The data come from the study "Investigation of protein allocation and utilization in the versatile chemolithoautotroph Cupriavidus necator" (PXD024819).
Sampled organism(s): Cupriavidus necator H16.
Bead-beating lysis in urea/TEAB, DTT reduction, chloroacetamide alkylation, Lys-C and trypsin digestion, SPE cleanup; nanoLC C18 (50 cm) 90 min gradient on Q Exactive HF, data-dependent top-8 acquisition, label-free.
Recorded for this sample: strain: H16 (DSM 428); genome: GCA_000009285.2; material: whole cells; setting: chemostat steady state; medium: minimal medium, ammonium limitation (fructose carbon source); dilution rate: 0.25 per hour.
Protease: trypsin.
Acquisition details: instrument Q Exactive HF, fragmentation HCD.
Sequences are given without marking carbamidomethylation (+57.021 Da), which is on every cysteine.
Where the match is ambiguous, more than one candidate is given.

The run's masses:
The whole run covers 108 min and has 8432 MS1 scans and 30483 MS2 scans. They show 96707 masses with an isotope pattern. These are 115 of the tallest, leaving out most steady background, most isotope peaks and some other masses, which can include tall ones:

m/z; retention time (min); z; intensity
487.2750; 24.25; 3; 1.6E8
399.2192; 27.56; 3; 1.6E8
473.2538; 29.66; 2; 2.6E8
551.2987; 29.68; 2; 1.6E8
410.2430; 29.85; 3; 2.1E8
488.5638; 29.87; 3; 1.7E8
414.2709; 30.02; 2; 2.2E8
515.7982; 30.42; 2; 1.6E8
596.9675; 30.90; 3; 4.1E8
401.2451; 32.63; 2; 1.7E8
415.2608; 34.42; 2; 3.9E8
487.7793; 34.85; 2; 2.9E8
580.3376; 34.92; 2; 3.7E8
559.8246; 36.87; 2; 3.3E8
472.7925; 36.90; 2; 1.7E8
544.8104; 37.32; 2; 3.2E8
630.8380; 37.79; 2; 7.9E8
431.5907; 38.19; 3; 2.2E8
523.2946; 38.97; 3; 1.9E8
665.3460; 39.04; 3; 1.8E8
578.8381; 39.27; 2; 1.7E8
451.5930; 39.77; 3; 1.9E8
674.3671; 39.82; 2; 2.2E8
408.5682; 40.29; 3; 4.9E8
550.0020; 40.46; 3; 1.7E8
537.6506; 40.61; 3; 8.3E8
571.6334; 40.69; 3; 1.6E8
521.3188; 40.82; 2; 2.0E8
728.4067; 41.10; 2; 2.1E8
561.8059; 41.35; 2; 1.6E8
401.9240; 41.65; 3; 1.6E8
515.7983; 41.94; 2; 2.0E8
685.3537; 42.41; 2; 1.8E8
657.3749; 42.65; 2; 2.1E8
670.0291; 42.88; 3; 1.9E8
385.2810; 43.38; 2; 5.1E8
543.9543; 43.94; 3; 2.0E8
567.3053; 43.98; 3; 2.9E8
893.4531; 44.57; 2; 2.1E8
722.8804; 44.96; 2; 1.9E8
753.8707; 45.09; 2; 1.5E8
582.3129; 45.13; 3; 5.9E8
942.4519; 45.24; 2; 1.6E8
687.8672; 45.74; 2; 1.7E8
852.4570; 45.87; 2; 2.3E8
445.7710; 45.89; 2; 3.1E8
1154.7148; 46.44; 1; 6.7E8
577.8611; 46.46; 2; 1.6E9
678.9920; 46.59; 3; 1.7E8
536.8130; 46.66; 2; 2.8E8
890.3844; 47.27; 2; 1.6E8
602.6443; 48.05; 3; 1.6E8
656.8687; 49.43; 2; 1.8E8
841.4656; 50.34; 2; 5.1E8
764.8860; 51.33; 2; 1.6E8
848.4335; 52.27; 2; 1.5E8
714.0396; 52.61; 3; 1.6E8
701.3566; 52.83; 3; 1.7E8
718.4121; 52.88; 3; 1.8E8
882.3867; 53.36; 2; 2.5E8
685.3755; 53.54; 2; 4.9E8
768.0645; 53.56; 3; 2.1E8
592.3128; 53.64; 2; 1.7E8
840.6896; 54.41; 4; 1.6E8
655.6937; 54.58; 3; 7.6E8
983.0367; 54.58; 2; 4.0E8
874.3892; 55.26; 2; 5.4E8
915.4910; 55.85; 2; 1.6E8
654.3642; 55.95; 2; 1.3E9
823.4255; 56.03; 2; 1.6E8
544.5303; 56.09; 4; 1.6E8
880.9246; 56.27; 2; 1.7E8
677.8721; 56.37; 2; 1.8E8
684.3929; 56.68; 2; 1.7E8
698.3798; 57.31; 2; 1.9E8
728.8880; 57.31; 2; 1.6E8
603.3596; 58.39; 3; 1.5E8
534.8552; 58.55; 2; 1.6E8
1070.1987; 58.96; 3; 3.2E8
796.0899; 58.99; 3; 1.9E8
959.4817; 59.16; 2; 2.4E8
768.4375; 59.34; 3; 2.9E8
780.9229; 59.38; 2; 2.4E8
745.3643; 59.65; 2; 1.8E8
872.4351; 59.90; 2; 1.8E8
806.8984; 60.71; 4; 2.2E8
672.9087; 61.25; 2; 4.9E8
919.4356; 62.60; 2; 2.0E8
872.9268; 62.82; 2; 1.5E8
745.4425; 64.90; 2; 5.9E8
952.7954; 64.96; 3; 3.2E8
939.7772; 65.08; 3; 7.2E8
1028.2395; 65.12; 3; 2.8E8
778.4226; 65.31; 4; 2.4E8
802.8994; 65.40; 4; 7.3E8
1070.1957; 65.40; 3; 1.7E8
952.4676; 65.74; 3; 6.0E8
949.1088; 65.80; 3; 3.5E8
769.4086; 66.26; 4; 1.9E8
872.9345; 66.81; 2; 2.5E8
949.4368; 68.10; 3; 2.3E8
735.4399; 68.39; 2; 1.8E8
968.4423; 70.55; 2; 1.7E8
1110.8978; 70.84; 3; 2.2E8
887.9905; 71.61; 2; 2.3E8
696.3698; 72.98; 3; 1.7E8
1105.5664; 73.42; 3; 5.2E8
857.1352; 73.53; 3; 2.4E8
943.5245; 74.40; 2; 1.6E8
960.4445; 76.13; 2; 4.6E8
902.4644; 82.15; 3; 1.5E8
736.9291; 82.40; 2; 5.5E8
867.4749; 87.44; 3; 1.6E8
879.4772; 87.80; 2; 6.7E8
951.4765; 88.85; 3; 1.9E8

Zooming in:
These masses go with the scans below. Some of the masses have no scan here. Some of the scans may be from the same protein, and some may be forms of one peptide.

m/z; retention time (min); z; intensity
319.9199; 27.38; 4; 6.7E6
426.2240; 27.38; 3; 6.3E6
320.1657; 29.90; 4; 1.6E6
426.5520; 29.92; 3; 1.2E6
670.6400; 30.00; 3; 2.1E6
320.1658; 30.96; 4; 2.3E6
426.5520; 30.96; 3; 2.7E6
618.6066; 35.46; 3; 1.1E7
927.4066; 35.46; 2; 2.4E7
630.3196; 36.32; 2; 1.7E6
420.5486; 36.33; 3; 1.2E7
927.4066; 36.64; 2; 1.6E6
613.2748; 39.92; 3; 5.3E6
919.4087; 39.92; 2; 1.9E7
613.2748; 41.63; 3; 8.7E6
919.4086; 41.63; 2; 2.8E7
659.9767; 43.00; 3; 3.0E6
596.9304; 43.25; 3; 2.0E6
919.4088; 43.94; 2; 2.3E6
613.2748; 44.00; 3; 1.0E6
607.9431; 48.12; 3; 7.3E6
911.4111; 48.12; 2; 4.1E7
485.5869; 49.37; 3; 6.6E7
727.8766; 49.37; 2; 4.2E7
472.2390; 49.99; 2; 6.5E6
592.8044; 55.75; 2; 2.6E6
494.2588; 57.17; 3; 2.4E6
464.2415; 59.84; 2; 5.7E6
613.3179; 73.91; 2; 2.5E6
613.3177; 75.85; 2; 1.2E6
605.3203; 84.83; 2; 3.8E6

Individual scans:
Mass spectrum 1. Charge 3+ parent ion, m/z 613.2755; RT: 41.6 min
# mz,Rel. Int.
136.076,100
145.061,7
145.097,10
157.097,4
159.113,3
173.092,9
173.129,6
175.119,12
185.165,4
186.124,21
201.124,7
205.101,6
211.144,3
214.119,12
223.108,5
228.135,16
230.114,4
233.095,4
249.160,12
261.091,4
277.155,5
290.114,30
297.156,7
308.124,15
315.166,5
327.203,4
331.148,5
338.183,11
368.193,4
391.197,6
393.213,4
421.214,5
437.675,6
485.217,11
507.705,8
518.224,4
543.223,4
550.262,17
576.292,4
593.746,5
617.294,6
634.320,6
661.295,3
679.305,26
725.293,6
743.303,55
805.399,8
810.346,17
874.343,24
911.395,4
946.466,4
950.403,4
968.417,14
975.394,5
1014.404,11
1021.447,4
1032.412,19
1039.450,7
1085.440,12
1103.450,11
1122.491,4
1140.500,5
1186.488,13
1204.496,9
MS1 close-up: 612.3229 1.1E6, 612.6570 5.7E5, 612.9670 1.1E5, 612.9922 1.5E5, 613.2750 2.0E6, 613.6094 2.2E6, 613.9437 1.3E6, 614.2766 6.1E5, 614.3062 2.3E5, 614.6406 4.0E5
Assigned peaks:
136.08: imm(Y)
145.06: b2
145.10: int. TA-CO
173.09: int. TA
173.13: int. VT-CO
175.12: y1
186.12: int. NV-CO
201.12: int. VT
205.10: int. TM-CO
214.12: int. NV
228.14: int. LN
230.11: int. TAG
233.10: int. TM
249.16: int. YL-CO
261.09: int. ME
277.16: int. YL
290.11: b3-H2O
297.16: int. NVT-H2O
308.12: b3
315.17: int. NVT
327.20: int. LNV
338.18: y2
391.20: int. YLN
437.68: y6^2
485.22: y3
507.71: y8-H2O^2
518.22: b5-NH3
543.22: y9-H2O^2
550.26: y4-CH4SO
593.75: y10-H2O^2
617.29: b6-NH3
634.32: b6
679.31: y5-CH4SO
725.29: y5-H2O
743.30: y5
810.35: y6-CH4SO
874.34: y6
911.40: y7-CH4SO
946.47: b10-H2O
968.42: y8-CH4SO
975.39: y7
1014.40: y8-H2O
1032.41: y8
1039.45: y9-CH4SO
1085.44: y9-H2O
1103.45: y9
1140.50: y10-CH4SO
1186.49: y10-H2O
1204.50: y10
Possible sequences: {"GSYLNVTAGTMEEM(ox)YR": "99%"}
From: Ribulose bisphosphate carboxylase large chain, chromosomal (cbbL1, Q0K1E0) (or a close relative)

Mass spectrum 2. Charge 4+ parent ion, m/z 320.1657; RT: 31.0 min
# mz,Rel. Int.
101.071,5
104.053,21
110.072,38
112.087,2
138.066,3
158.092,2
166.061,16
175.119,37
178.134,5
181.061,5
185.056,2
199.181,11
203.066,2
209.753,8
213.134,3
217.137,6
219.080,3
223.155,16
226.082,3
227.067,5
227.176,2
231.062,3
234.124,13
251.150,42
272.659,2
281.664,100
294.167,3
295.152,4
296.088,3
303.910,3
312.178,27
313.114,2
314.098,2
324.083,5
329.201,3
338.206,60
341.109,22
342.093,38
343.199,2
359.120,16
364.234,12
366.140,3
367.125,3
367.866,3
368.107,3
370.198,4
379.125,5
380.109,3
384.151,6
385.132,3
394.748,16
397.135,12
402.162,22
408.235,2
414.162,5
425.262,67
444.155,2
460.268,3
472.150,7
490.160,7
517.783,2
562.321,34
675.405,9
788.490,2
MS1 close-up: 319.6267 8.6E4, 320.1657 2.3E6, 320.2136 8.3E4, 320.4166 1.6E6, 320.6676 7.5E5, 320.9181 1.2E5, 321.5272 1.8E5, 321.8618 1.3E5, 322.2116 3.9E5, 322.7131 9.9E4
Assigned peaks:
101.07: a1
104.05: imm(M)
110.07: imm(H)
112.09: imm(R-NH3)
158.09: y1-NH3
175.12: y1
199.18: int. IL-CO
203.07: int. N(deam)D-CO
213.13: y3^2
223.16: int. LH-CO
226.08: b2-H2O
227.07: b2-NH3
227.18: int. IL
231.06: int. N(deam)D
251.15: int. LH
281.66: y4^2
294.17: y2-H2O
295.15: y2-NH3
312.18: y2
338.21: y5^2
341.11: b3-H2O
342.09: b3-NH3
359.12: b3
364.23: int. ILH
394.75: y6^2
408.24: y3-NH3
425.26: y3
460.27: y7^2
472.15: b4-H2O
490.16: b4
517.78: y8^2
562.32: y4
675.41: y5
788.49: y6
Possible sequences: {"QN(deam)DMILHLHR": "95%"}
From: Ribulose bisphosphate carboxylase large chain, chromosomal (cbbL1, Q0K1E0) (or a close relative)

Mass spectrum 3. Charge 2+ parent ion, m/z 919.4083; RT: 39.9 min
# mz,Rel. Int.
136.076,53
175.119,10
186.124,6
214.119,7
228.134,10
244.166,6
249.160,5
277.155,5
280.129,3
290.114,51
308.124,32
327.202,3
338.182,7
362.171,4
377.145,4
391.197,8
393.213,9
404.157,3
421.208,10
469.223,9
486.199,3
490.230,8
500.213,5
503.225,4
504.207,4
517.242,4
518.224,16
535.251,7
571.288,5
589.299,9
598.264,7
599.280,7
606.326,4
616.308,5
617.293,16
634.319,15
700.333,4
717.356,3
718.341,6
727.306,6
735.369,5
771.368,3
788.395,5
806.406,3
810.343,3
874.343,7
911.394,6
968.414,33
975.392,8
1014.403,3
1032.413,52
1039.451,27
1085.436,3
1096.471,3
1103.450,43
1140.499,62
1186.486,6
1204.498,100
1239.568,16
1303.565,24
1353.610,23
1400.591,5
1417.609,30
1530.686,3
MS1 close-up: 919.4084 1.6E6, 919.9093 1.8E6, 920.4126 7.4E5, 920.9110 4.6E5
The same neutral mass as scan 1, in a different charge state, but 2 min earlier. A modification may sit on another residue here, which would move the fragments between the two sites. Shared peaks include that scan's b6, y1, y2, y6, y7, y8, y9 and y10.
Assigned peaks:
136.08: imm(Y)
175.12: y1
186.12: int. NV-CO
214.12: int. NV
228.13: int. LN
249.16: int. YL-CO
277.16: int. YL
280.13: a3
290.11: b3-H2O
308.12: b3
327.20: int. LNV
338.18: y2
391.20: int. YLN
393.21: a4
421.21: b4
469.22: y3
517.24: b5-H2O
518.22: b5-NH3
535.25: b5
598.26: y4
606.33: a6
616.31: b6-H2O
617.29: b6-NH3
634.32: b6
717.36: b7-H2O
718.34: b7-NH3
727.31: y5
735.37: b7
788.40: b8-H2O
806.41: b8
810.34: y6-CH4SO
874.34: y6
911.39: y7-CH4SO
968.41: y8-CH4SO
975.39: y7
1014.40: y8-H2O
1032.41: y8
1039.45: y9-CH4SO
1085.44: y9-H2O
1103.45: y9
1140.50: y10-CH4SO
1186.49: y10-H2O
1204.50: y10
1239.57: y11-CH4SO
1303.57: y11
1353.61: y12-CH4SO
1400.59: y12-NH3
1417.61: y12
1530.69: y13
Possible sequences: {"GSYLNVTAGTM(ox)EEMYR": "99%"}
From: Ribulose bisphosphate carboxylase large chain, chromosomal (cbbL1, Q0K1E0) (or a close relative)

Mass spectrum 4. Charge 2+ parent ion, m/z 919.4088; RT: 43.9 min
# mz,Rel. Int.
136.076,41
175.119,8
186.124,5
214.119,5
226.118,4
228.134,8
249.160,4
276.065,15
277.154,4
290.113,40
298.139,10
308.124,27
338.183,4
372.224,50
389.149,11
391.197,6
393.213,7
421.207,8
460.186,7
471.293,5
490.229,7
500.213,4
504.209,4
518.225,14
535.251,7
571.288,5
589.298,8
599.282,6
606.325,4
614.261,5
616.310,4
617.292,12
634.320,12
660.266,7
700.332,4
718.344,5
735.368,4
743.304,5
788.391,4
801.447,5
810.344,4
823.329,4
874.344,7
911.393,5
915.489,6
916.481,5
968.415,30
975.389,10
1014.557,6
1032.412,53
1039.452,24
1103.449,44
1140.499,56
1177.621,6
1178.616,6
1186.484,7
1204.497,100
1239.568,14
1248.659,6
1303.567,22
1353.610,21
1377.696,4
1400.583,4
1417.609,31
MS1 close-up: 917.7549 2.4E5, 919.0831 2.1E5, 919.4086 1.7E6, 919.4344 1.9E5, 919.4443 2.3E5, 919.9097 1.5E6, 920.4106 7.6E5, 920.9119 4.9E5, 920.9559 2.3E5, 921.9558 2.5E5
The same precursor as scan 3, but 4 min later. A modification may sit on another residue here, which would move the fragments between the two sites. Shared peaks include scan 3's y2, y6, y7, y8, y9, y10, y11 and y12.
Assigned peaks:
136.08: imm(Y)
175.12: y1
186.12: int. NV-CO
214.12: int. NV
228.13: int. LN
249.16: int. YL-CO
277.15: int. YL
290.11: b3-H2O
308.12: b3
338.18: y2
391.20: int. YLN
393.21: a4
421.21: b4
518.23: b5-NH3
535.25: b5
606.33: a6
614.26: y4
616.31: b6-H2O
617.29: b6-NH3
634.32: b6
718.34: b7-NH3
735.37: b7
743.30: y5
788.39: b8-H2O
810.34: y6-CH4SO
874.34: y6
911.39: y7-CH4SO
968.42: y8-CH4SO
975.39: y7
1032.41: y8
1039.45: y9-CH4SO
1103.45: y9
1140.50: y10-CH4SO
1186.48: y10-H2O
1204.50: y10
1239.57: y11-CH4SO
1303.57: y11
1353.61: b13
1400.58: y12-NH3
1417.61: y12
Possible sequences: {"GSYLNVTAGTMEEM(ox)YR": "99%"}
From: Ribulose bisphosphate carboxylase large chain, chromosomal (cbbL1, Q0K1E0) (or a close relative)
Another precursor seems to contribute: DCLAEAYVNSATAVPGAK/2 at m/z 918.94, with b2 276.07, y4 372.22, b3 389.15, b4 460.19, y5 471.29, b6 660.27, y9 801.45, b7 823.33, y10 915.49, y11 1014.56, y12 1177.62, y13 1248.66, y14 1377.70

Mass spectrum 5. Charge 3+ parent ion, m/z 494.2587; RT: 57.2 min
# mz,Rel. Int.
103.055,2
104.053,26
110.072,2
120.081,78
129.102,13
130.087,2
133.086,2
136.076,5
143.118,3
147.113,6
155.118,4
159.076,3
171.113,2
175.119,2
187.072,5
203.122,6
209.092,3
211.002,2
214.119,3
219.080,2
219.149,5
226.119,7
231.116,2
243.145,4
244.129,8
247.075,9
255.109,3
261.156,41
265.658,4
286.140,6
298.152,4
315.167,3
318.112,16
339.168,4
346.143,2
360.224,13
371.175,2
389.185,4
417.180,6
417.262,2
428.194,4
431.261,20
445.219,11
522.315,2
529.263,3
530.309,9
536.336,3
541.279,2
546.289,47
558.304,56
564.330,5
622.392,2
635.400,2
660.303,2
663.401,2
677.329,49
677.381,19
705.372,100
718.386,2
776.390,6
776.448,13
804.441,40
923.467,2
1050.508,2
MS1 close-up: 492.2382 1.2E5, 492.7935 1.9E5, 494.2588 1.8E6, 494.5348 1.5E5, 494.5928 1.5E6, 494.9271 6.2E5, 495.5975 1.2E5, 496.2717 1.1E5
Assigned peaks:
104.05: imm(M)
120.08: imm(F)
129.10: y1-H2O
130.09: y1-NH3
143.12: int. AV-CO
147.11: y1
159.08: int. DA-CO
171.11: int. AV
187.07: int. DA
203.12: int. VM-CO
214.12: int. VN
219.08: int. MD-CO
231.12: int. VM
243.15: y2-H2O
244.13: y2-NH3
247.08: int. MD
261.16: y2
286.14: int. DAV
298.15: b2
318.11: int. MDA
339.17: y6^2
346.14: int. VMD
360.22: y3
417.18: int. VMDA
417.26: int. RFL
428.19: b3-NH3
431.26: y4
445.22: b3
529.26: y5-NH3
530.31: a4
541.28: b4-NH3
546.29: y5
558.30: b4
564.33: int. RFLF
660.30: y6-NH3
677.33: y6
677.38: a5
705.37: b5
776.39: y7
776.45: a6
804.44: b6
923.47: y8
1050.51: b8
Possible sequences: {"(+26)-DRFLFVMDAVNK": "80%"}
From: Ribulose bisphosphate carboxylase large chain, chromosomal (cbbL1, Q0K1E0) (or a close relative), if the peptide is right

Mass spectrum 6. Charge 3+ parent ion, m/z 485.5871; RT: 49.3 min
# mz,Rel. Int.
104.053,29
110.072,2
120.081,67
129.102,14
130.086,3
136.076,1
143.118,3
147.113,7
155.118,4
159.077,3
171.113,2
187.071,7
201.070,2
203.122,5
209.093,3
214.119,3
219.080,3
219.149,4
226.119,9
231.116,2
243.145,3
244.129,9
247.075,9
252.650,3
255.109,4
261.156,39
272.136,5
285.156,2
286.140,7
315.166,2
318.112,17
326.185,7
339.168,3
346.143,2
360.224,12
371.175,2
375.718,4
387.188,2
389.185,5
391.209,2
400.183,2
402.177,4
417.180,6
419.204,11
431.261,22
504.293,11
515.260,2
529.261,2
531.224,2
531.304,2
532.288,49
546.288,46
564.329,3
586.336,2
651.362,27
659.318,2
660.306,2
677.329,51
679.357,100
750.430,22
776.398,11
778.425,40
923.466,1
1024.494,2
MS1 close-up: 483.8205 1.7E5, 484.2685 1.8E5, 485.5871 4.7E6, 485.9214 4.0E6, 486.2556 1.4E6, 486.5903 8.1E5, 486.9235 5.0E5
Assigned peaks:
104.05: imm(M)
120.08: imm(F)
129.10: y1-H2O
130.09: y1-NH3
143.12: int. AV-CO
147.11: y1
159.08: int. DA-CO
171.11: int. AV
187.07: int. DA
203.12: int. VM-CO
214.12: int. VN
219.08: int. MD-CO
231.12: int. VM
243.15: y2-H2O
244.13: y2-NH3
247.08: int. MD
255.11: b2-NH3
261.16: y2
272.14: b2
285.16: int. AVN
286.14: int. DAV
318.11: int. MDA
339.17: y6^2
346.14: int. VMD
360.22: y3
391.21: a3
400.18: int. DAVN
402.18: b3-NH3
417.18: int. VMDA
419.20: b3
431.26: y4
504.29: a4
515.26: b4-NH3
529.26: y5-NH3
532.29: b4
546.29: y5
564.33: int. RFLF
651.36: a5
659.32: y6-H2O
660.31: y6-NH3
677.33: y6
679.36: b5
750.43: a6
776.40: y7
778.43: b6
923.47: y8
1024.49: b8
Possible sequences: {"DRFLFVMDAVNK": "99%"}
From: Ribulose bisphosphate carboxylase large chain, chromosomal (cbbL1, Q0K1E0) (or a close relative)

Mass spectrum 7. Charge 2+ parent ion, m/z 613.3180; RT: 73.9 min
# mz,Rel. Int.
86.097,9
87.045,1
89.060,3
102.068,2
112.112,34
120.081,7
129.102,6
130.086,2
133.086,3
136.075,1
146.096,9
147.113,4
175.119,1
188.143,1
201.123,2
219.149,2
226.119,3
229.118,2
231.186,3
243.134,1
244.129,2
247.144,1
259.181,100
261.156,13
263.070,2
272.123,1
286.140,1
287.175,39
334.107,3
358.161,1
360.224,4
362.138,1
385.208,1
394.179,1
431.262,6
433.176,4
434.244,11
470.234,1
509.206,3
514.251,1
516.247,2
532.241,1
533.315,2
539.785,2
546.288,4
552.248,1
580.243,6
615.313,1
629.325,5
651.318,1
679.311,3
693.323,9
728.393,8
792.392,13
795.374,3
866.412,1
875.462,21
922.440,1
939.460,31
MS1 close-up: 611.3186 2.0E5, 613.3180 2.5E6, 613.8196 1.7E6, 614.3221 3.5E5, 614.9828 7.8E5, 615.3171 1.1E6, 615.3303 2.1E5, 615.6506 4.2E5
Relative to scan 6, this peptide measures about 229.12 Da lighter. Shared peaks include scan 6's y1, y2, y3, y4 and y5. Moved by the same mass: that scan's b8 to 795.37 (b6 here).
Assigned peaks:
86.10: imm(L/I)
120.08: imm(F)
129.10: y1-H2O
130.09: y1-NH3
146.10: a1
147.11: y1
219.15: int. FV-CO
244.13: y2-NH3
247.14: int. FV
259.18: a2
261.16: y2
263.07: int. M(ox)D
286.14: int. DAV
287.18: b2
334.11: int. M(ox)DA
360.22: y3
362.14: int. VM(ox)D
394.18: int. FVM(ox)
431.26: y4
433.18: int. VM(ox)DA
434.24: b3
470.23: y8^2
509.21: int. FVM(ox)D
533.32: b4
546.29: y5
629.33: y6-CH4SO
693.32: y6
728.39: y7-CH4SO
792.39: y7
795.37: b6
866.41: b7
875.46: y8-CH4SO
922.44: y8-NH3
939.46: y8
Possible sequences: {"(+26)-FLFVM(ox)DAVNK": "50%"}
From: Ribulose bisphosphate carboxylase large chain, chromosomal (cbbL1, Q0K1E0) (or a close relative), if the peptide is right

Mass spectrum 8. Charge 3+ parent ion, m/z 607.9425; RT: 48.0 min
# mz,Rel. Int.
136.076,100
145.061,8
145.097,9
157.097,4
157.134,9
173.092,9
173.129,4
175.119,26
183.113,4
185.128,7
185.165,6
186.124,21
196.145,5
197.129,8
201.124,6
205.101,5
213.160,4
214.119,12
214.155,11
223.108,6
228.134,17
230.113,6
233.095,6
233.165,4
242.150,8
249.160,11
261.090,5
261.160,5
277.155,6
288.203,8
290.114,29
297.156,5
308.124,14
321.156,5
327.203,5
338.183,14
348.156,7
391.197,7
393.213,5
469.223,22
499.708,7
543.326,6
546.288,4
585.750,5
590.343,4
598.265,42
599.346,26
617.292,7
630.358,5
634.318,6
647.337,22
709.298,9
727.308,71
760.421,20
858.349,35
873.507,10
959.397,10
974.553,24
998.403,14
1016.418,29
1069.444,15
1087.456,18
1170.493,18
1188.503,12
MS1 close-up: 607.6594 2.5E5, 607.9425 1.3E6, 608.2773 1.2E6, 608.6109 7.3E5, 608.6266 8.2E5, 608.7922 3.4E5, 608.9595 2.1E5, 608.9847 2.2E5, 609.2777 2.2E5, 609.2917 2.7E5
Relative to scan 3, the neutral mass is about 16.00 Da lighter. The peaks in common include scan 3's b3, b6, y1, y2, y3, y4 and y5. Moved by the same mass: scan 3's y6 to 858.35, y7 to 959.40, y8 to 1016.42, y9 to 1087.46, y10 to 1188.50.
Assigned peaks:
136.08: imm(Y)
145.06: b2
145.10: int. TA-CO
173.09: int. TA
173.13: int. VT-CO
175.12: y1
183.11: int. VT-H2O
186.12: int. NV-CO
201.12: int. VT
205.10: int. TM-CO
214.12: int. NV
228.13: int. LN
230.11: int. TAG
233.10: int. TM
249.16: int. YL-CO
261.09: int. ME
277.16: int. YL
290.11: b3-H2O
308.12: b3
321.16: y2-NH3
327.20: int. LNV
338.18: y2
391.20: int. YLN
469.22: y3
499.71: y8-H2O^2
585.75: y10-H2O^2
598.27: y4
617.29: b6-NH3
634.32: b6
709.30: y5-H2O
727.31: y5
858.35: y6
959.40: y7
998.40: y8-H2O
1016.42: y8
1069.44: y9-H2O
1087.46: y9
1170.49: y10-H2O
1188.50: y10
Possible sequences: {"GSYLNVTAGTMEEMYR": "99%"}
From: Ribulose bisphosphate carboxylase large chain, chromosomal (cbbL1, Q0K1E0) (or a close relative)

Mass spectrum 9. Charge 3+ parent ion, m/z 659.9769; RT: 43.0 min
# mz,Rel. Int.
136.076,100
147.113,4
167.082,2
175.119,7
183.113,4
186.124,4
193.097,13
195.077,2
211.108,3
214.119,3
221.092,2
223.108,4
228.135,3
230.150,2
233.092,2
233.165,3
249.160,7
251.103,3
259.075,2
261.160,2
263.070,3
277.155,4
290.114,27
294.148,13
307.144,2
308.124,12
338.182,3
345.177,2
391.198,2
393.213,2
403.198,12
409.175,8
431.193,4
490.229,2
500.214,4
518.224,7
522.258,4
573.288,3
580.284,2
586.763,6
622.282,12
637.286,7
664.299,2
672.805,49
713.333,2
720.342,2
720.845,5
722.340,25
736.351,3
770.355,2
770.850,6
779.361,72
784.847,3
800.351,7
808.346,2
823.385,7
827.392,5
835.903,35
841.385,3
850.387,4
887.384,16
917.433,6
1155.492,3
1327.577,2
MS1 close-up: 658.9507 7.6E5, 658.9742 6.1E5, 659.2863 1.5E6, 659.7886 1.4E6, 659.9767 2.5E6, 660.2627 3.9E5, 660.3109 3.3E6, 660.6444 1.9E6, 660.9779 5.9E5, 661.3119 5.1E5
Assigned peaks:
136.08: imm(Y)
175.12: y1
186.12: int. NV-CO
214.12: int. NV
223.11: int. SY-CO
228.14: int. LN
233.09: int. SY-H2O
249.16: int. YL-CO
251.10: int. SY
277.16: int. YL
290.11: b3-H2O
308.12: b3
391.20: int. YLN
403.20: b4-H2O
518.22: b5-NH3
586.76: y9^2
622.28: y10^2
664.30: y11-NH3^2
672.81: y11^2
713.33: y12-H2O^2
722.34: y12^2
736.35: y5-H2O
770.36: y13-H2O^2
770.85: y13-NH3^2
779.36: y13^2
827.39: y14-NH3^2
835.90: y14^2
917.43: y15^2
1155.49: y9-NH3
1327.58: y11-NH3
Possible sequences: {"GSYLNVTAGTMEEMYRR": "99%"}
From: Ribulose bisphosphate carboxylase large chain, chromosomal (cbbL1, Q0K1E0) (or a close relative)

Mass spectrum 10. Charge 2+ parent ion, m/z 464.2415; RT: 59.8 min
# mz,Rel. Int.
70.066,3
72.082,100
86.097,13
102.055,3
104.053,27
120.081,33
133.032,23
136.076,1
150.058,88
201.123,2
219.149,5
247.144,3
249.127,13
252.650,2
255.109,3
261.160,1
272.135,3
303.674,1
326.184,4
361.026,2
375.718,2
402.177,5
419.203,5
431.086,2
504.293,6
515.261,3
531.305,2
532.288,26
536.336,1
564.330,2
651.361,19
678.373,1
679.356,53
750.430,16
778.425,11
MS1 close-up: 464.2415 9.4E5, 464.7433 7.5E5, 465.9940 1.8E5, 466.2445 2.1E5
Against scan 6, the neutral mass is about 527.27 Da lighter. Shared peaks include scan 6's b2, b3, b4, b5 and b6. Shifted by that mass: that scan's y6 to 150.06 (y1 here), y7 to 249.13 (y2 here).
Assigned peaks:
72.08: imm(V)
86.10: imm(L/I)
104.05: imm(M)
120.08: imm(F)
150.06: y1
219.15: int. FV-CO
247.14: int. FV
249.13: y2
255.11: b2-NH3
261.16: int. FL
272.14: b2
402.18: b3-NH3
419.20: b3
504.29: a4
515.26: b4-NH3
532.29: b4
564.33: int. RFLF
651.36: a5
679.36: b5
750.43: a6
778.43: b6
Possible sequences: {"DRFLFVM": "98%"}
From: Ribulose bisphosphate carboxylase large chain, chromosomal (cbbL1, Q0K1E0) (or a close relative)

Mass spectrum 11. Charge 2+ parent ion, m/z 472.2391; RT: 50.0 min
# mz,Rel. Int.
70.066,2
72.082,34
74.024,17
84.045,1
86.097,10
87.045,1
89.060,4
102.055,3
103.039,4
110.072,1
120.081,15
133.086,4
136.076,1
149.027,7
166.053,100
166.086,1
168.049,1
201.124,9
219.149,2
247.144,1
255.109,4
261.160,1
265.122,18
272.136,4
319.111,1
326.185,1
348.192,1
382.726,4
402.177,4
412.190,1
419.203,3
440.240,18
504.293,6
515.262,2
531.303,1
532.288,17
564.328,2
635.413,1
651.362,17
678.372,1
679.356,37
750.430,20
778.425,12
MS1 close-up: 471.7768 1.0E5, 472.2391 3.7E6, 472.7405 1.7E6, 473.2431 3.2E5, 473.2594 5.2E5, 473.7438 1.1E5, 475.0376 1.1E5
Relative to scan 10, this peptide measures about 16.00 Da heavier. The peaks in common include scan 10's b2, b3, b4, b5 and b6. Shifted by that mass: scan 10's y1 to 166.05, y2 to 265.12.
Assigned peaks:
72.08: imm(V)
86.10: imm(L/I)
102.06: y1-CH4SO
120.08: imm(F)
166.05: y1
201.12: y2-CH4SO
219.15: int. FV-CO
247.14: int. FV
255.11: b2-NH3
261.16: int. FL
265.12: y2
272.14: b2
348.19: y3-CH4SO
402.18: b3-NH3
412.19: y3
419.20: b3
440.24: prec-CH4SO^2
504.29: a4
515.26: b4-NH3
532.29: b4
564.33: int. RFLF
651.36: a5
679.36: b5
750.43: a6
778.43: b6
Possible sequences: {"DRFLFVM(ox)": "99%"}
From: Ribulose bisphosphate carboxylase large chain, chromosomal (cbbL1, Q0K1E0) (or a close relative)

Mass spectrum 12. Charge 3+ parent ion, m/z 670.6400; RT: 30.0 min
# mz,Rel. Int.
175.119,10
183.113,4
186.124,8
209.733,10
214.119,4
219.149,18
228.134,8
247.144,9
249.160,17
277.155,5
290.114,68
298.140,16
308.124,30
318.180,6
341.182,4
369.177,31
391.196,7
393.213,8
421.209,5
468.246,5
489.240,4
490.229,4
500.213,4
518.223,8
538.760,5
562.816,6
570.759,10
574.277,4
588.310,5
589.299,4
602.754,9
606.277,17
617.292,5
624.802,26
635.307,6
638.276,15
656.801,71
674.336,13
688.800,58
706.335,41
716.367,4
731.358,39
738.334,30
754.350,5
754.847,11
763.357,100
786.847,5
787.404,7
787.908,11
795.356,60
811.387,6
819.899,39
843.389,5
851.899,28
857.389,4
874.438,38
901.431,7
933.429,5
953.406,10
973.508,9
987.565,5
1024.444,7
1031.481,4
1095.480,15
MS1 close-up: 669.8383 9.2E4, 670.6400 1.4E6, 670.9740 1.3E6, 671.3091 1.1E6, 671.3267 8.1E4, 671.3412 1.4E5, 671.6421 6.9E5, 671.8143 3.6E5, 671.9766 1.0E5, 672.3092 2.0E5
Against scan 9, the neutral mass is about 31.99 Da heavier. Recurring here: scan 9's b3 and y1. Shifted by that mass, divided by the ion's charge: that scan's y9^2 to 602.75, y10^2 to 638.28, y11^2 to 688.80, y12^2 to 738.33, y13^2 to 795.36.
Assigned peaks:
175.12: y1
290.11: b3-H2O
308.12: b3
391.20: int. YLN
393.21: a4
421.21: b4
518.22: b5-NH3
570.76: y9-CH4SO^2
602.75: y9^2
606.28: y10-CH4SO^2
617.29: b6-NH3
638.28: y10^2
656.80: y11-CH4SO^2
688.80: y11^2
706.34: y12-CH4SO^2
738.33: y12^2
763.36: y13-CH4SO^2
786.85: y13-NH3^2
795.36: y13^2
819.90: y14-CH4SO^2
843.39: y14-NH3^2
851.90: y14^2
901.43: y15-CH4SO^2
933.43: y15^2
Possible sequences: {"GSYLNVTAGTM(ox)EEM(ox)YRR": "99%"}
From: Ribulose bisphosphate carboxylase large chain, chromosomal (cbbL1, Q0K1E0) (or a close relative)

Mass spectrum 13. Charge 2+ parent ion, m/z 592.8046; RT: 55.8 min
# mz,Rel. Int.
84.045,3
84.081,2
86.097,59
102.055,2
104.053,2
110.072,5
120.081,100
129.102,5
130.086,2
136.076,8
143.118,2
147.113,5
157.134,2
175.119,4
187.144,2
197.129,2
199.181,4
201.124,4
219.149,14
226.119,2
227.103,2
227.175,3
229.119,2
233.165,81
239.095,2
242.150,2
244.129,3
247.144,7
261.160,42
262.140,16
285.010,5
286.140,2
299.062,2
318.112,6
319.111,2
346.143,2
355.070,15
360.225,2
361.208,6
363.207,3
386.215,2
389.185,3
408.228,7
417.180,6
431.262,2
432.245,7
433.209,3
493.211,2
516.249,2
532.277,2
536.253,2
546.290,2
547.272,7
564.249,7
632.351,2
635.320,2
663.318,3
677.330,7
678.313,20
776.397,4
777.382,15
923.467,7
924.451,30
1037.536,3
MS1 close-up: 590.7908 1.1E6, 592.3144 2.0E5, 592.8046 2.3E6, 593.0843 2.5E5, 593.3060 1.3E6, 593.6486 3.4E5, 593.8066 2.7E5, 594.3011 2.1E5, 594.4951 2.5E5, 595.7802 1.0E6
Assigned peaks:
84.08: imm(K-NH3)
86.10: imm(L/I)
104.05: imm(M)
120.08: imm(F)
129.10: y1-H2O
130.09: y1-NH3
147.11: y1
219.15: int. FV-CO
233.17: a2
244.13: y2-H2O
247.14: int. FV
261.16: b2
262.14: y2
286.14: int. DAV
318.11: int. MDA
346.14: int. VMD
360.23: int. LFV
361.21: y3
408.23: b3
417.18: int. VMDA
432.25: y4
493.21: int. FVMD
547.27: y5
678.31: y6
777.38: y7
923.47: b8
924.45: y8
1037.54: y9
Possible sequences: {"FLFVMDAVN(deam)K": "99%"}
From: Ribulose bisphosphate carboxylase large chain, chromosomal (cbbL1, Q0K1E0) (or a close relative)

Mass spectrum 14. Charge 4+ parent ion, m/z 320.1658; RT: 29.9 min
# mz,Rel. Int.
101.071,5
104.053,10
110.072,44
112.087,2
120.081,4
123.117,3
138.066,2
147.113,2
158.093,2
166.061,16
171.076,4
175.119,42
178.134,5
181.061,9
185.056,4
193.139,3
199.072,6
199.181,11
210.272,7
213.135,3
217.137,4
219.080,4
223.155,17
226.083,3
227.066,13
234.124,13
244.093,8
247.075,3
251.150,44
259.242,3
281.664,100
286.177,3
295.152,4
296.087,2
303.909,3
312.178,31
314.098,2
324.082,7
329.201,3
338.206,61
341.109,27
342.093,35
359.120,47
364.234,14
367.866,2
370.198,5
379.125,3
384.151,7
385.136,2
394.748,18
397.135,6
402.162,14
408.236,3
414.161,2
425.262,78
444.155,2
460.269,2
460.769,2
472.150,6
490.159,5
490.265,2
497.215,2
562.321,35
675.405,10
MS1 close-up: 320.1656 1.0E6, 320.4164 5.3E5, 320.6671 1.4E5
Same precursor as scan 2. The peaks in common include that scan's y3, y3^2, y4, y4^2, y5, y5^2, y6^2 and y7^2.
Assigned peaks:
101.07: a1
104.05: imm(M)
110.07: imm(H)
112.09: imm(R-NH3)
158.09: y1-NH3
175.12: y1
213.14: y3^2
219.08: int. DM-CO
223.16: int. LH-CO
226.08: b2-H2O
227.07: b2-NH3
244.09: b2
247.08: int. DM
251.15: int. LH
281.66: y4^2
295.15: y2-NH3
312.18: y2
338.21: y5^2
341.11: b3-H2O
342.09: b3-NH3
359.12: b3
364.23: int. ILH
394.75: y6^2
408.24: y3-NH3
425.26: y3
460.27: y7^2
460.77: y7^2 M+1
472.15: b4-H2O
490.16: b4
562.32: y4
675.41: y5
Possible sequences: {"QN(deam)DMILHLHR": "95%"}
From: Ribulose bisphosphate carboxylase large chain, chromosomal (cbbL1, Q0K1E0) (or a close relative)

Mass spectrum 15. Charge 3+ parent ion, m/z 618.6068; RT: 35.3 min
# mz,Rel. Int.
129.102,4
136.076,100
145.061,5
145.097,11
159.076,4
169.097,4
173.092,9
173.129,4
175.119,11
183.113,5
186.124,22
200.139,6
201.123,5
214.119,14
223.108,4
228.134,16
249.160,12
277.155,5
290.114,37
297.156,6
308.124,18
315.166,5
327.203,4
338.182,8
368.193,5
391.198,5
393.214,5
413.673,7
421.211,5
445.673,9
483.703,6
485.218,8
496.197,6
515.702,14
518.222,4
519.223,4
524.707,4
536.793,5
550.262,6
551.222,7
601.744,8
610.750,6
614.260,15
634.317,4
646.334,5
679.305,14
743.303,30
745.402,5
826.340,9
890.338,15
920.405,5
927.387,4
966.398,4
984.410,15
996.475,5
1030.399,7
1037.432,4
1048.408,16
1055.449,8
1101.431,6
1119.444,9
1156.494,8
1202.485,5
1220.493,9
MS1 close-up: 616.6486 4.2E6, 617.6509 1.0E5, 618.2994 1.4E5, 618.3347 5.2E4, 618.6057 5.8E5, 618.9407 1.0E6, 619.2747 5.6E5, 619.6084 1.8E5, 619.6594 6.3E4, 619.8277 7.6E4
Compared with scan 1, the neutral mass is about 15.99 Da heavier. Shared peaks include scan 1's b2, b3, b6, y1, y2, y3 and y5. Moved by the same mass, divided by the ion's charge: that scan's y6 to 890.34, y6^2 to 445.67, y8 to 1048.41, y9 to 1119.44, y10 to 1220.49.
Assigned peaks:
136.08: imm(Y)
145.06: b2
145.10: int. TA-CO
159.08: int. GT
173.09: int. TA
173.13: int. VT-CO
175.12: y1
183.11: int. VT-H2O
186.12: int. NV-CO
200.14: int. LN-CO
201.12: int. VT
214.12: int. NV
228.13: int. LN
249.16: int. YL-CO
277.16: int. YL
290.11: b3-H2O
297.16: int. NVT-H2O
308.12: b3
315.17: int. NVT
327.20: int. LNV
338.18: y2
391.20: int. YLN
393.21: a4
413.67: y6-CH4SO^2
421.21: b4
445.67: y6^2
485.22: y3
496.20: y7^2
515.70: y8-H2O^2
518.22: b5-NH3
524.71: y8^2
550.26: y4-CH4SO
551.22: y9-H2O^2
601.74: y10-H2O^2
610.75: y10^2
614.26: y4
634.32: b6
679.31: y5-CH4SO
743.30: y5
826.34: y6-CH4SO
890.34: y6
927.39: y7-CH4SO
984.41: y8-CH4SO
1030.40: y8-H2O
1048.41: y8
1055.45: y9-CH4SO
1101.43: y9-H2O
1119.44: y9
1156.49: y10-CH4SO
1202.49: y10-H2O
1220.49: y10
Possible sequences: {"GSYLNVTAGTM(ox)EEM(ox)YR": "99%"}
From: Ribulose bisphosphate carboxylase large chain, chromosomal (cbbL1, Q0K1E0) (or a close relative)

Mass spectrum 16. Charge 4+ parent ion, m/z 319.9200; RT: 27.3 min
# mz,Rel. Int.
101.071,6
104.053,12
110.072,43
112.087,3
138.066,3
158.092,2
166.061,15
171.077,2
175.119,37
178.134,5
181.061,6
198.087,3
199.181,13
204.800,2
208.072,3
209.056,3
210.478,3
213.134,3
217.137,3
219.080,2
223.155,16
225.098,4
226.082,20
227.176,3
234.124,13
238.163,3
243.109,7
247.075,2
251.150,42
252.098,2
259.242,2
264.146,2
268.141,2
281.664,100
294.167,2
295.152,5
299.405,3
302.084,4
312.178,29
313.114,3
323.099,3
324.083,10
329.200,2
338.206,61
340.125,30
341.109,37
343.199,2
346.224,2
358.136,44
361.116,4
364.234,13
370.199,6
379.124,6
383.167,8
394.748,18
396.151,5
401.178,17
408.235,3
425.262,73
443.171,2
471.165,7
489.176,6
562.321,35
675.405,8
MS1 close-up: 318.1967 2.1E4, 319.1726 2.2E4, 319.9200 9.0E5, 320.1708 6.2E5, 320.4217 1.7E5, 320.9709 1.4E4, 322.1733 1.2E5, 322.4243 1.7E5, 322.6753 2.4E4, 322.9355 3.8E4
Relative to scan 2, the neutral mass is about 0.98 Da lighter. Shared peaks include scan 2's y2, y3, y3^2, y4, y4^2, y5, y5^2 and y6^2. Moved by the same mass: that scan's b3 to 358.14, b4 to 489.18.
Assigned peaks:
101.07: a1
104.05: imm(M)
110.07: imm(H)
112.09: imm(R-NH3)
158.09: y1-NH3
175.12: y1
199.18: int. IL-CO
213.13: y3^2
219.08: int. DM-CO
223.16: int. LH-CO
225.10: b2-H2O
226.08: b2-NH3
227.18: int. IL
243.11: b2
247.08: int. DM
251.15: int. LH
281.66: y4^2
294.17: y2-H2O
295.15: y2-NH3
312.18: y2
338.21: y5^2
340.13: b3-H2O
341.11: b3-NH3
358.14: b3
361.12: int. NDM
364.23: int. ILH
394.75: y6^2
408.24: y3-NH3
425.26: y3
471.17: b4-H2O
489.18: b4
562.32: y4
675.41: y5
Possible sequences: {"QNDMILHLHR": "99%"}
From: Ribulose bisphosphate carboxylase large chain, chromosomal (cbbL1, Q0K1E0) (or a close relative)

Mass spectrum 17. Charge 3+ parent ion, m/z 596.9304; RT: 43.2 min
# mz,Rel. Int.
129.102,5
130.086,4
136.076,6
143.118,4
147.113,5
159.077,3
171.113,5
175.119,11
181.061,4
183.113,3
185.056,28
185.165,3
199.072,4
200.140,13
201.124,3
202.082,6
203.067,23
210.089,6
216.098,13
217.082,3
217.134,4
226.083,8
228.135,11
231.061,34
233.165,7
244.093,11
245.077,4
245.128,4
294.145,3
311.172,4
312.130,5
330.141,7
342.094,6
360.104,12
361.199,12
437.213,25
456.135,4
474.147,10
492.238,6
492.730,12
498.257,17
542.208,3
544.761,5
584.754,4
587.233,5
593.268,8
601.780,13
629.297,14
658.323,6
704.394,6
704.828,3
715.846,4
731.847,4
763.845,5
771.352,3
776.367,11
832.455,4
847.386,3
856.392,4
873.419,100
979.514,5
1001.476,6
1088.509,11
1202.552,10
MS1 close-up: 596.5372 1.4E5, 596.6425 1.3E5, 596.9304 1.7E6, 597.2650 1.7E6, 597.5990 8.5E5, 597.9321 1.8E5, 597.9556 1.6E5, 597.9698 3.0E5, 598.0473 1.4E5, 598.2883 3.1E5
Assigned peaks:
175.12: y1
200.14: int. NI-CO
202.08: int. NS
203.07: a2
216.10: int. SQ
217.08: int. DE-CO
217.13: int. PF-CO
226.08: int. EN-H2O
228.14: int. NI
231.06: b2
244.09: int. EN
245.08: int. DE
245.13: int. PF
312.13: int. NSQ-H2O
330.14: int. NSQ
342.09: b3-H2O
360.10: b3
361.20: y2
437.21: y6^2
456.14: b4-H2O
474.15: b4
492.73: y7-NH3^2
498.26: y3
544.76: y8^2
587.23: b5
593.27: y9-NH3^2
601.78: y9^2
629.30: y4
658.32: y10^2
771.35: y12-NH3^2
776.37: y5
856.39: y6-NH3
873.42: y6
1001.48: y7
1088.51: y8
1202.55: y9
Possible sequences: {"DDENINSQPFMHWR": "99%"}
From: Ribulose bisphosphate carboxylase large chain, chromosomal (cbbL1, Q0K1E0) (or a close relative)

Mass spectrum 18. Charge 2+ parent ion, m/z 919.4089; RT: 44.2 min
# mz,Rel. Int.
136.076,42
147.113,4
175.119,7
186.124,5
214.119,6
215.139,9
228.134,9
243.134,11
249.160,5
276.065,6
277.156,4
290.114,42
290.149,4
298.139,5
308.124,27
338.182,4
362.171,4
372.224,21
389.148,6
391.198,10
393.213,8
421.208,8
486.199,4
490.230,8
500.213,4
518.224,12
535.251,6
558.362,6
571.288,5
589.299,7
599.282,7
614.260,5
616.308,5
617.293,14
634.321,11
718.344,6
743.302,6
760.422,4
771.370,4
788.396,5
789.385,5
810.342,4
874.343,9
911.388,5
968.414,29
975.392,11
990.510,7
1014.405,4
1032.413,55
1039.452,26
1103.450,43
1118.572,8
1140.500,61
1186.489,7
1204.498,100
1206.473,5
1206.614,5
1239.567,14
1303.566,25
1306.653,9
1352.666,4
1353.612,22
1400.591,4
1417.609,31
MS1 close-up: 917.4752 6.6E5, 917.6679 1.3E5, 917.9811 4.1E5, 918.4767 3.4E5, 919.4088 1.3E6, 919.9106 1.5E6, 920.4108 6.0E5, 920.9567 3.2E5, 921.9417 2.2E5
The same precursor as scan 4 and at about the same time. The peaks in common include that scan's y5, y6, y7, y8, y9, y10, y11 and y12.
Assigned peaks:
136.08: imm(Y)
175.12: y1
186.12: int. NV-CO
214.12: int. NV
228.13: int. LN
249.16: int. YL-CO
277.16: int. YL
290.11: b3-H2O
308.12: b3
338.18: y2
391.20: int. YLN
393.21: a4
421.21: b4
518.22: b5-NH3
535.25: b5
614.26: y4
616.31: b6-H2O
617.29: b6-NH3
634.32: b6
718.34: b7-NH3
743.30: y5
788.40: b8-H2O
789.39: b8-NH3
810.34: y6-CH4SO
874.34: y6
911.39: y7-CH4SO
968.41: y8-CH4SO
975.39: y7
1014.41: y8-H2O
1032.41: y8
1039.45: y9-CH4SO
1103.45: y9
1140.50: y10-CH4SO
1186.49: y10-H2O
1204.50: y10
1239.57: y11-CH4SO
1303.57: y11
1353.61: b13
1400.59: y12-NH3
1417.61: y12
Possible sequences: {"GSYLNVTAGTMEEM(ox)YR": "99%"}
From: Ribulose bisphosphate carboxylase large chain, chromosomal (cbbL1, Q0K1E0) (or a close relative)

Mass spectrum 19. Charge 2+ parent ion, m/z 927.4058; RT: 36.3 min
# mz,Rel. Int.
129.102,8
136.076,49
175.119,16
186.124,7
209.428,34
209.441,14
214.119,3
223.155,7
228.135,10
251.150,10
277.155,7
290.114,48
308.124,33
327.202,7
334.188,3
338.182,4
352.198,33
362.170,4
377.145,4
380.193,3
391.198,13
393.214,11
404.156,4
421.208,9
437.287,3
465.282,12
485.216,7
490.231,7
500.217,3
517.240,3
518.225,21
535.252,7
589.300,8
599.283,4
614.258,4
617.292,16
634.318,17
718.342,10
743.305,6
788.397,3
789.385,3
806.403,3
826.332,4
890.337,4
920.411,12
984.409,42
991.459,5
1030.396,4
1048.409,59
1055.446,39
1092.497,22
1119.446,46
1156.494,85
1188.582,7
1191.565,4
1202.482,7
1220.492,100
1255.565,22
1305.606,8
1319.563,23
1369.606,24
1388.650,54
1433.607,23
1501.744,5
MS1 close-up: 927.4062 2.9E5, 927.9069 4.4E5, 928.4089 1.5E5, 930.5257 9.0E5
Same neutral mass as scan 15, at another charge. Recurring here: scan 15's y2, y3, y4, y5, y6, y8, y9 and y10.
Assigned peaks:
136.08: imm(Y)
175.12: y1
186.12: int. NV-CO
214.12: int. NV
228.14: int. LN
277.16: int. YL
290.11: b3-H2O
308.12: b3
327.20: int. LNV
338.18: y2
391.20: int. YLN
393.21: a4
421.21: b4
485.22: y3
517.24: b5-H2O
518.23: b5-NH3
535.25: b5
614.26: y4
617.29: b6-NH3
634.32: b6
718.34: b7-NH3
743.31: y5
788.40: b8-H2O
789.39: b8-NH3
806.40: b8
890.34: y6
984.41: y8-CH4SO
1030.40: y8-H2O
1048.41: y8
1055.45: y9-CH4SO
1119.45: y9
1156.49: y10-CH4SO
1202.48: y10-H2O
1220.49: y10
1255.57: y11-CH4SO
1319.56: y11
1369.61: b13
1433.61: y12
Possible sequences: {"GSYLNVTAGTM(ox)EEM(ox)YR": "99%"}
From: Ribulose bisphosphate carboxylase large chain, chromosomal (cbbL1, Q0K1E0) (or a close relative)

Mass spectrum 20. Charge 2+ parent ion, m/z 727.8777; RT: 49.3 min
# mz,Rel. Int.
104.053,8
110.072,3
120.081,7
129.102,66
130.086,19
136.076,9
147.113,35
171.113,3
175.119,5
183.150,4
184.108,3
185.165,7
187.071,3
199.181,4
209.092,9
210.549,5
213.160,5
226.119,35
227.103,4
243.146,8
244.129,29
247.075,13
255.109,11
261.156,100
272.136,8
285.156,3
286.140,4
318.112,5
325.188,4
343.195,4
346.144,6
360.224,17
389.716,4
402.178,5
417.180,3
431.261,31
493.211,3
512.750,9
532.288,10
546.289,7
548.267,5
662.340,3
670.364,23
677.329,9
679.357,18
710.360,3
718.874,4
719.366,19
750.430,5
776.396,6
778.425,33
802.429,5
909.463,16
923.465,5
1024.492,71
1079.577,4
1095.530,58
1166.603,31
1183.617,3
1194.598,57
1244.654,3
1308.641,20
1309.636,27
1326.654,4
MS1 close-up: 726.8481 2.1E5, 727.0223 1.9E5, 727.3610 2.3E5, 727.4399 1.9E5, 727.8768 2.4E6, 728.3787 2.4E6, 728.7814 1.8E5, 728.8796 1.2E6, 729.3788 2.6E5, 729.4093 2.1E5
Same neutral mass as scan 6, in a different charge state and at about the same time. Recurring here: scan 6's y1, y2, y3, y4, y5, y6, y7 and y8.
Assigned peaks:
104.05: imm(M)
120.08: imm(F)
129.10: y1-H2O
130.09: y1-NH3
147.11: y1
171.11: int. AV
187.07: int. DA
243.15: y2-H2O
244.13: y2-NH3
247.08: int. MD
255.11: b2-NH3
261.16: y2
272.14: b2
285.16: int. AVN
286.14: int. DAV
318.11: int. MDA
343.20: y3-NH3
346.14: int. VMD
360.22: y3
389.72: b6^2
402.18: b3-NH3
417.18: int. VMDA
431.26: y4
493.21: int. FVMD
512.75: b8^2
532.29: b4
546.29: y5
548.27: b9^2
670.36: y11^2
677.33: y6
679.36: b5
718.87: prec-H2O^2
719.37: prec-NH3^2
750.43: a6
776.40: y7
778.43: b6
909.46: b7
923.47: y8
1024.49: b8
1095.53: b9
1166.60: a10
1183.62: y10
1194.60: b10
1308.64: b11
1309.64: b11 M+1
Possible sequences: {"DRFLFVMDAVNK": "99%"}
From: Ribulose bisphosphate carboxylase large chain, chromosomal (cbbL1, Q0K1E0) (or a close relative)

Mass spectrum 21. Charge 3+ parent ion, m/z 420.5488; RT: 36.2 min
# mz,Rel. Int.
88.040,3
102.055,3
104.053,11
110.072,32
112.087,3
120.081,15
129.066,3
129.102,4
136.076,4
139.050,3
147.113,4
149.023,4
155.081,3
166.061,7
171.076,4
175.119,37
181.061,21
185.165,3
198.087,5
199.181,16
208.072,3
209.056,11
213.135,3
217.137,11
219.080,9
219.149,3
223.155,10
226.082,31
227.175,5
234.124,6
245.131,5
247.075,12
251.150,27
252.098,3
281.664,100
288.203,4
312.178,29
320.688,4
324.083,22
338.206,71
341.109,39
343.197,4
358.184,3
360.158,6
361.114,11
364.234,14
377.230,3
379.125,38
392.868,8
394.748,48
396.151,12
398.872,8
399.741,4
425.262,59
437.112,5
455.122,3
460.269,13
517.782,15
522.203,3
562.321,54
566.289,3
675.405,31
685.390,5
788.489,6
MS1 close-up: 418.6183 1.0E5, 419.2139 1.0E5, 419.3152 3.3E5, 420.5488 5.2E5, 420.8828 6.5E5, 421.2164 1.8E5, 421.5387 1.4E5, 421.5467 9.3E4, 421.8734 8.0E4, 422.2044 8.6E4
Relative to scan 16, this peptide measures about 17.03 Da lighter. The peaks in common include scan 16's y2, y3, y3^2, y4, y4^2, y5, y5^2 and y6^2. Moved by the same mass: scan 16's b2 to 226.08, b3 to 341.11.
Assigned peaks:
88.04: imm(D)
104.05: imm(M)
110.07: imm(H)
112.09: imm(R-NH3)
175.12: y1
198.09: a2
199.18: int. IL-CO
208.07: b2-H2O
209.06: b2-NH3
213.14: y3^2
217.14: int. MI-CO
219.08: int. DM-CO
223.16: int. LH-CO
226.08: b2
227.18: int. IL
245.13: int. MI
247.08: int. DM
251.15: int. LH
281.66: y4^2
312.18: y2
324.08: b3-NH3
338.21: y5^2
341.11: b3
360.16: int. DMI
364.23: int. ILH
394.75: y6^2
425.26: y3
455.12: b4-NH3
460.27: y7^2
517.78: y8^2
562.32: y4
566.29: y9-NH3^2
675.41: y5
788.49: y6
Possible sequences: {"(pyro)-QNDMILHLHR": "99%"}
From: Ribulose bisphosphate carboxylase large chain, chromosomal (cbbL1, Q0K1E0) (or a close relative)

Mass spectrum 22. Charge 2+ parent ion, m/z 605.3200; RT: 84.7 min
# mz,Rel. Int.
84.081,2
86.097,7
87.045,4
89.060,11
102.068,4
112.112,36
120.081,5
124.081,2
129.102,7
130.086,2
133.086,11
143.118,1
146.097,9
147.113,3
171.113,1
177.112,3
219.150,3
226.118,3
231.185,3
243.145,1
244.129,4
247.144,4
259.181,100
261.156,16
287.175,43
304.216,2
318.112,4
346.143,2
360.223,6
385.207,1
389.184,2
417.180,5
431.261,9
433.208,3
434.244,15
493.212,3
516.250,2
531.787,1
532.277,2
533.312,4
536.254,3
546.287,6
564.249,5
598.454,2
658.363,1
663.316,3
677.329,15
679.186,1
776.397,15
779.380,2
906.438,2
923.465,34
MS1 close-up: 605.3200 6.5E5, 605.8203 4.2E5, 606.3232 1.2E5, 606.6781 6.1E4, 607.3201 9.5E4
Against scan 6, this peptide measures about 245.11 Da lighter. Recurring here: scan 6's y1, y2, y3, y4, y5, y6, y7 and y8. Shifted by that mass: that scan's b4 to 287.18 (b2 here), b5 to 434.24 (b3 here), b6 to 533.31 (b4 here), b8 to 779.38 (b6 here).
Assigned peaks:
84.08: imm(K-NH3)
86.10: imm(L/I)
120.08: imm(F)
129.10: y1-H2O
130.09: y1-NH3
143.12: int. AV-CO
146.10: a1
147.11: y1
171.11: int. AV
219.15: int. FV-CO
243.15: y2-H2O
244.13: y2-NH3
247.14: int. FV
259.18: a2
261.16: y2
287.18: b2
318.11: int. MDA
346.14: int. VMD
360.22: y3
417.18: int. VMDA
431.26: y4
434.24: b3
493.21: int. FVMD
533.31: b4
546.29: y5
677.33: y6
776.40: y7
779.38: b6
906.44: y8-NH3
923.47: y8
Possible sequences: {"(+26)-FLFVMDAVNK": "70%"}
From: Ribulose bisphosphate carboxylase large chain, chromosomal (cbbL1, Q0K1E0) (or a close relative), if the peptide is right

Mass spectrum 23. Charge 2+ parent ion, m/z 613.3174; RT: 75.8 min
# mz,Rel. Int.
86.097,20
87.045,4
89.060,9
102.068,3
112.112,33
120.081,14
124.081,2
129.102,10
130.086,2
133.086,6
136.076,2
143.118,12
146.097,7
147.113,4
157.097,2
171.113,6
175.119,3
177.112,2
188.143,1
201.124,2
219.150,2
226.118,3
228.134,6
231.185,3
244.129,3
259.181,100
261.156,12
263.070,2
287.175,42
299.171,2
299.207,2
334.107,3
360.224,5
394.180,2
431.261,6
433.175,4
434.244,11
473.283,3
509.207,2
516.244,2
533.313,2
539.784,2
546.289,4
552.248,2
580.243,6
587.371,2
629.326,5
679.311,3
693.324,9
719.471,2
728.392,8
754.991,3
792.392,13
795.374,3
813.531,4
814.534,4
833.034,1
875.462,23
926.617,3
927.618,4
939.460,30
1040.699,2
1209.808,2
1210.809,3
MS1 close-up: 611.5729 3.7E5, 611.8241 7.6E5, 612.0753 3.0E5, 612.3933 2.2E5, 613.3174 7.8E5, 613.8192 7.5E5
Relative to scan 6, this peptide measures about 229.12 Da lighter. Shared peaks include scan 6's y1, y2, y3, y4 and y5. Shifted by that mass: that scan's b8 to 795.37 (b6 here).
Assigned peaks:
86.10: imm(L/I)
120.08: imm(F)
129.10: y1-H2O
130.09: y1-NH3
143.12: int. AV-CO
146.10: a1
147.11: y1
171.11: int. AV
244.13: y2-NH3
259.18: a2
261.16: y2
263.07: int. M(ox)D
287.18: b2
334.11: int. M(ox)DA
360.22: y3
394.18: int. FVM(ox)
431.26: y4
433.18: int. VM(ox)DA
434.24: b3
509.21: int. FVM(ox)D
533.31: b4
546.29: y5
629.33: y6-CH4SO
693.32: y6
728.39: y7-CH4SO
792.39: y7
795.37: b6
875.46: y8-CH4SO
939.46: y8
Possible sequences: {"(+26)-FLFVM(ox)DAVNK": "60%"}
From: Ribulose bisphosphate carboxylase large chain, chromosomal (cbbL1, Q0K1E0) (or a close relative), if the peptide is right

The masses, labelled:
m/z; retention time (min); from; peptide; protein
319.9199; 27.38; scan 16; QNDMILHLHR; cbbL1 (or a close relative)
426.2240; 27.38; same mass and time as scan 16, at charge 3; QNDMILHLHR; cbbL1 (or a close relative)
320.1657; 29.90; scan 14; QN(deam)DMILHLHR; cbbL1 (or a close relative)
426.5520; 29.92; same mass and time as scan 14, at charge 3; QN(deam)DMILHLHR; cbbL1 (or a close relative)
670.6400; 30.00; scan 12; GSYLNVTAGTM(ox)EEM(ox)YRR; cbbL1 (or a close relative)
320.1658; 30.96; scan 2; QN(deam)DMILHLHR; cbbL1 (or a close relative)
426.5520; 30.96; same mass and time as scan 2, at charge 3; QN(deam)DMILHLHR; cbbL1 (or a close relative)
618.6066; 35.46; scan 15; GSYLNVTAGTM(ox)EEM(ox)YR; cbbL1 (or a close relative)
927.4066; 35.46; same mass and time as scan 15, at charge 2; GSYLNVTAGTM(ox)EEM(ox)YR; cbbL1 (or a close relative)
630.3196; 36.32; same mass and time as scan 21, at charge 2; (pyro)-QNDMILHLHR; cbbL1 (or a close relative)
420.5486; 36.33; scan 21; (pyro)-QNDMILHLHR; cbbL1 (or a close relative)
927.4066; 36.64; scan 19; GSYLNVTAGTM(ox)EEM(ox)YR; cbbL1 (or a close relative)
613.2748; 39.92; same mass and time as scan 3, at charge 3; GSYLNVTAGTM(ox)EEMYR; cbbL1 (or a close relative)
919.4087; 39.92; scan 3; GSYLNVTAGTM(ox)EEMYR; cbbL1 (or a close relative)
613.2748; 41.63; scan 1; GSYLNVTAGTMEEM(ox)YR; cbbL1 (or a close relative)
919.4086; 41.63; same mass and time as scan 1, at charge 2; GSYLNVTAGTMEEM(ox)YR; cbbL1 (or a close relative)
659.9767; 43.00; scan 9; GSYLNVTAGTMEEMYRR; cbbL1 (or a close relative)
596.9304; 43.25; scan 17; DDENINSQPFMHWR; cbbL1 (or a close relative)
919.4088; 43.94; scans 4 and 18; GSYLNVTAGTMEEM(ox)YR; cbbL1 (or a close relative)
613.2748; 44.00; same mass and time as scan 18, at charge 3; GSYLNVTAGTMEEM(ox)YR; cbbL1 (or a close relative)
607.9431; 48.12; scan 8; GSYLNVTAGTMEEMYR; cbbL1 (or a close relative)
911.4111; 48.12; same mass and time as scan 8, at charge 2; GSYLNVTAGTMEEMYR; cbbL1 (or a close relative)
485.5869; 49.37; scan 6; DRFLFVMDAVNK; cbbL1 (or a close relative)
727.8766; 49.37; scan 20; DRFLFVMDAVNK; cbbL1 (or a close relative)
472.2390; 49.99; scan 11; DRFLFVM(ox); cbbL1 (or a close relative)
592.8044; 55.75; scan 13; FLFVMDAVN(deam)K; cbbL1 (or a close relative)
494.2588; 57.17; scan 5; (+26)-DRFLFVMDAVNK (uncertain); cbbL1 (or a close relative), if the peptide is right
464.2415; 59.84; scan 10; DRFLFVM; cbbL1 (or a close relative)
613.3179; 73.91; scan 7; (+26)-FLFVM(ox)DAVNK (uncertain); cbbL1 (or a close relative), if the peptide is right
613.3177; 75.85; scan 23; (+26)-FLFVM(ox)DAVNK (uncertain); cbbL1 (or a close relative), if the peptide is right
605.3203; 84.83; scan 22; (+26)-FLFVMDAVNK (uncertain); cbbL1 (or a close relative), if the peptide is right

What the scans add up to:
- Scans 1, 2, 3, 4, 6, 8, 9, 10, 11, 12, 13, 14, 15, 16, 17, 18, 19, 20 and 21: 7 peptides of Ribulose bisphosphate carboxylase large chain, chromosomal (cbbL1, Q0K1E0). These scans cover residues 205-230, 240-256 and 288-297 of its 486 residues. Each could also come from a close relative. Scans 5, 7, 22 and 23 may belong here too.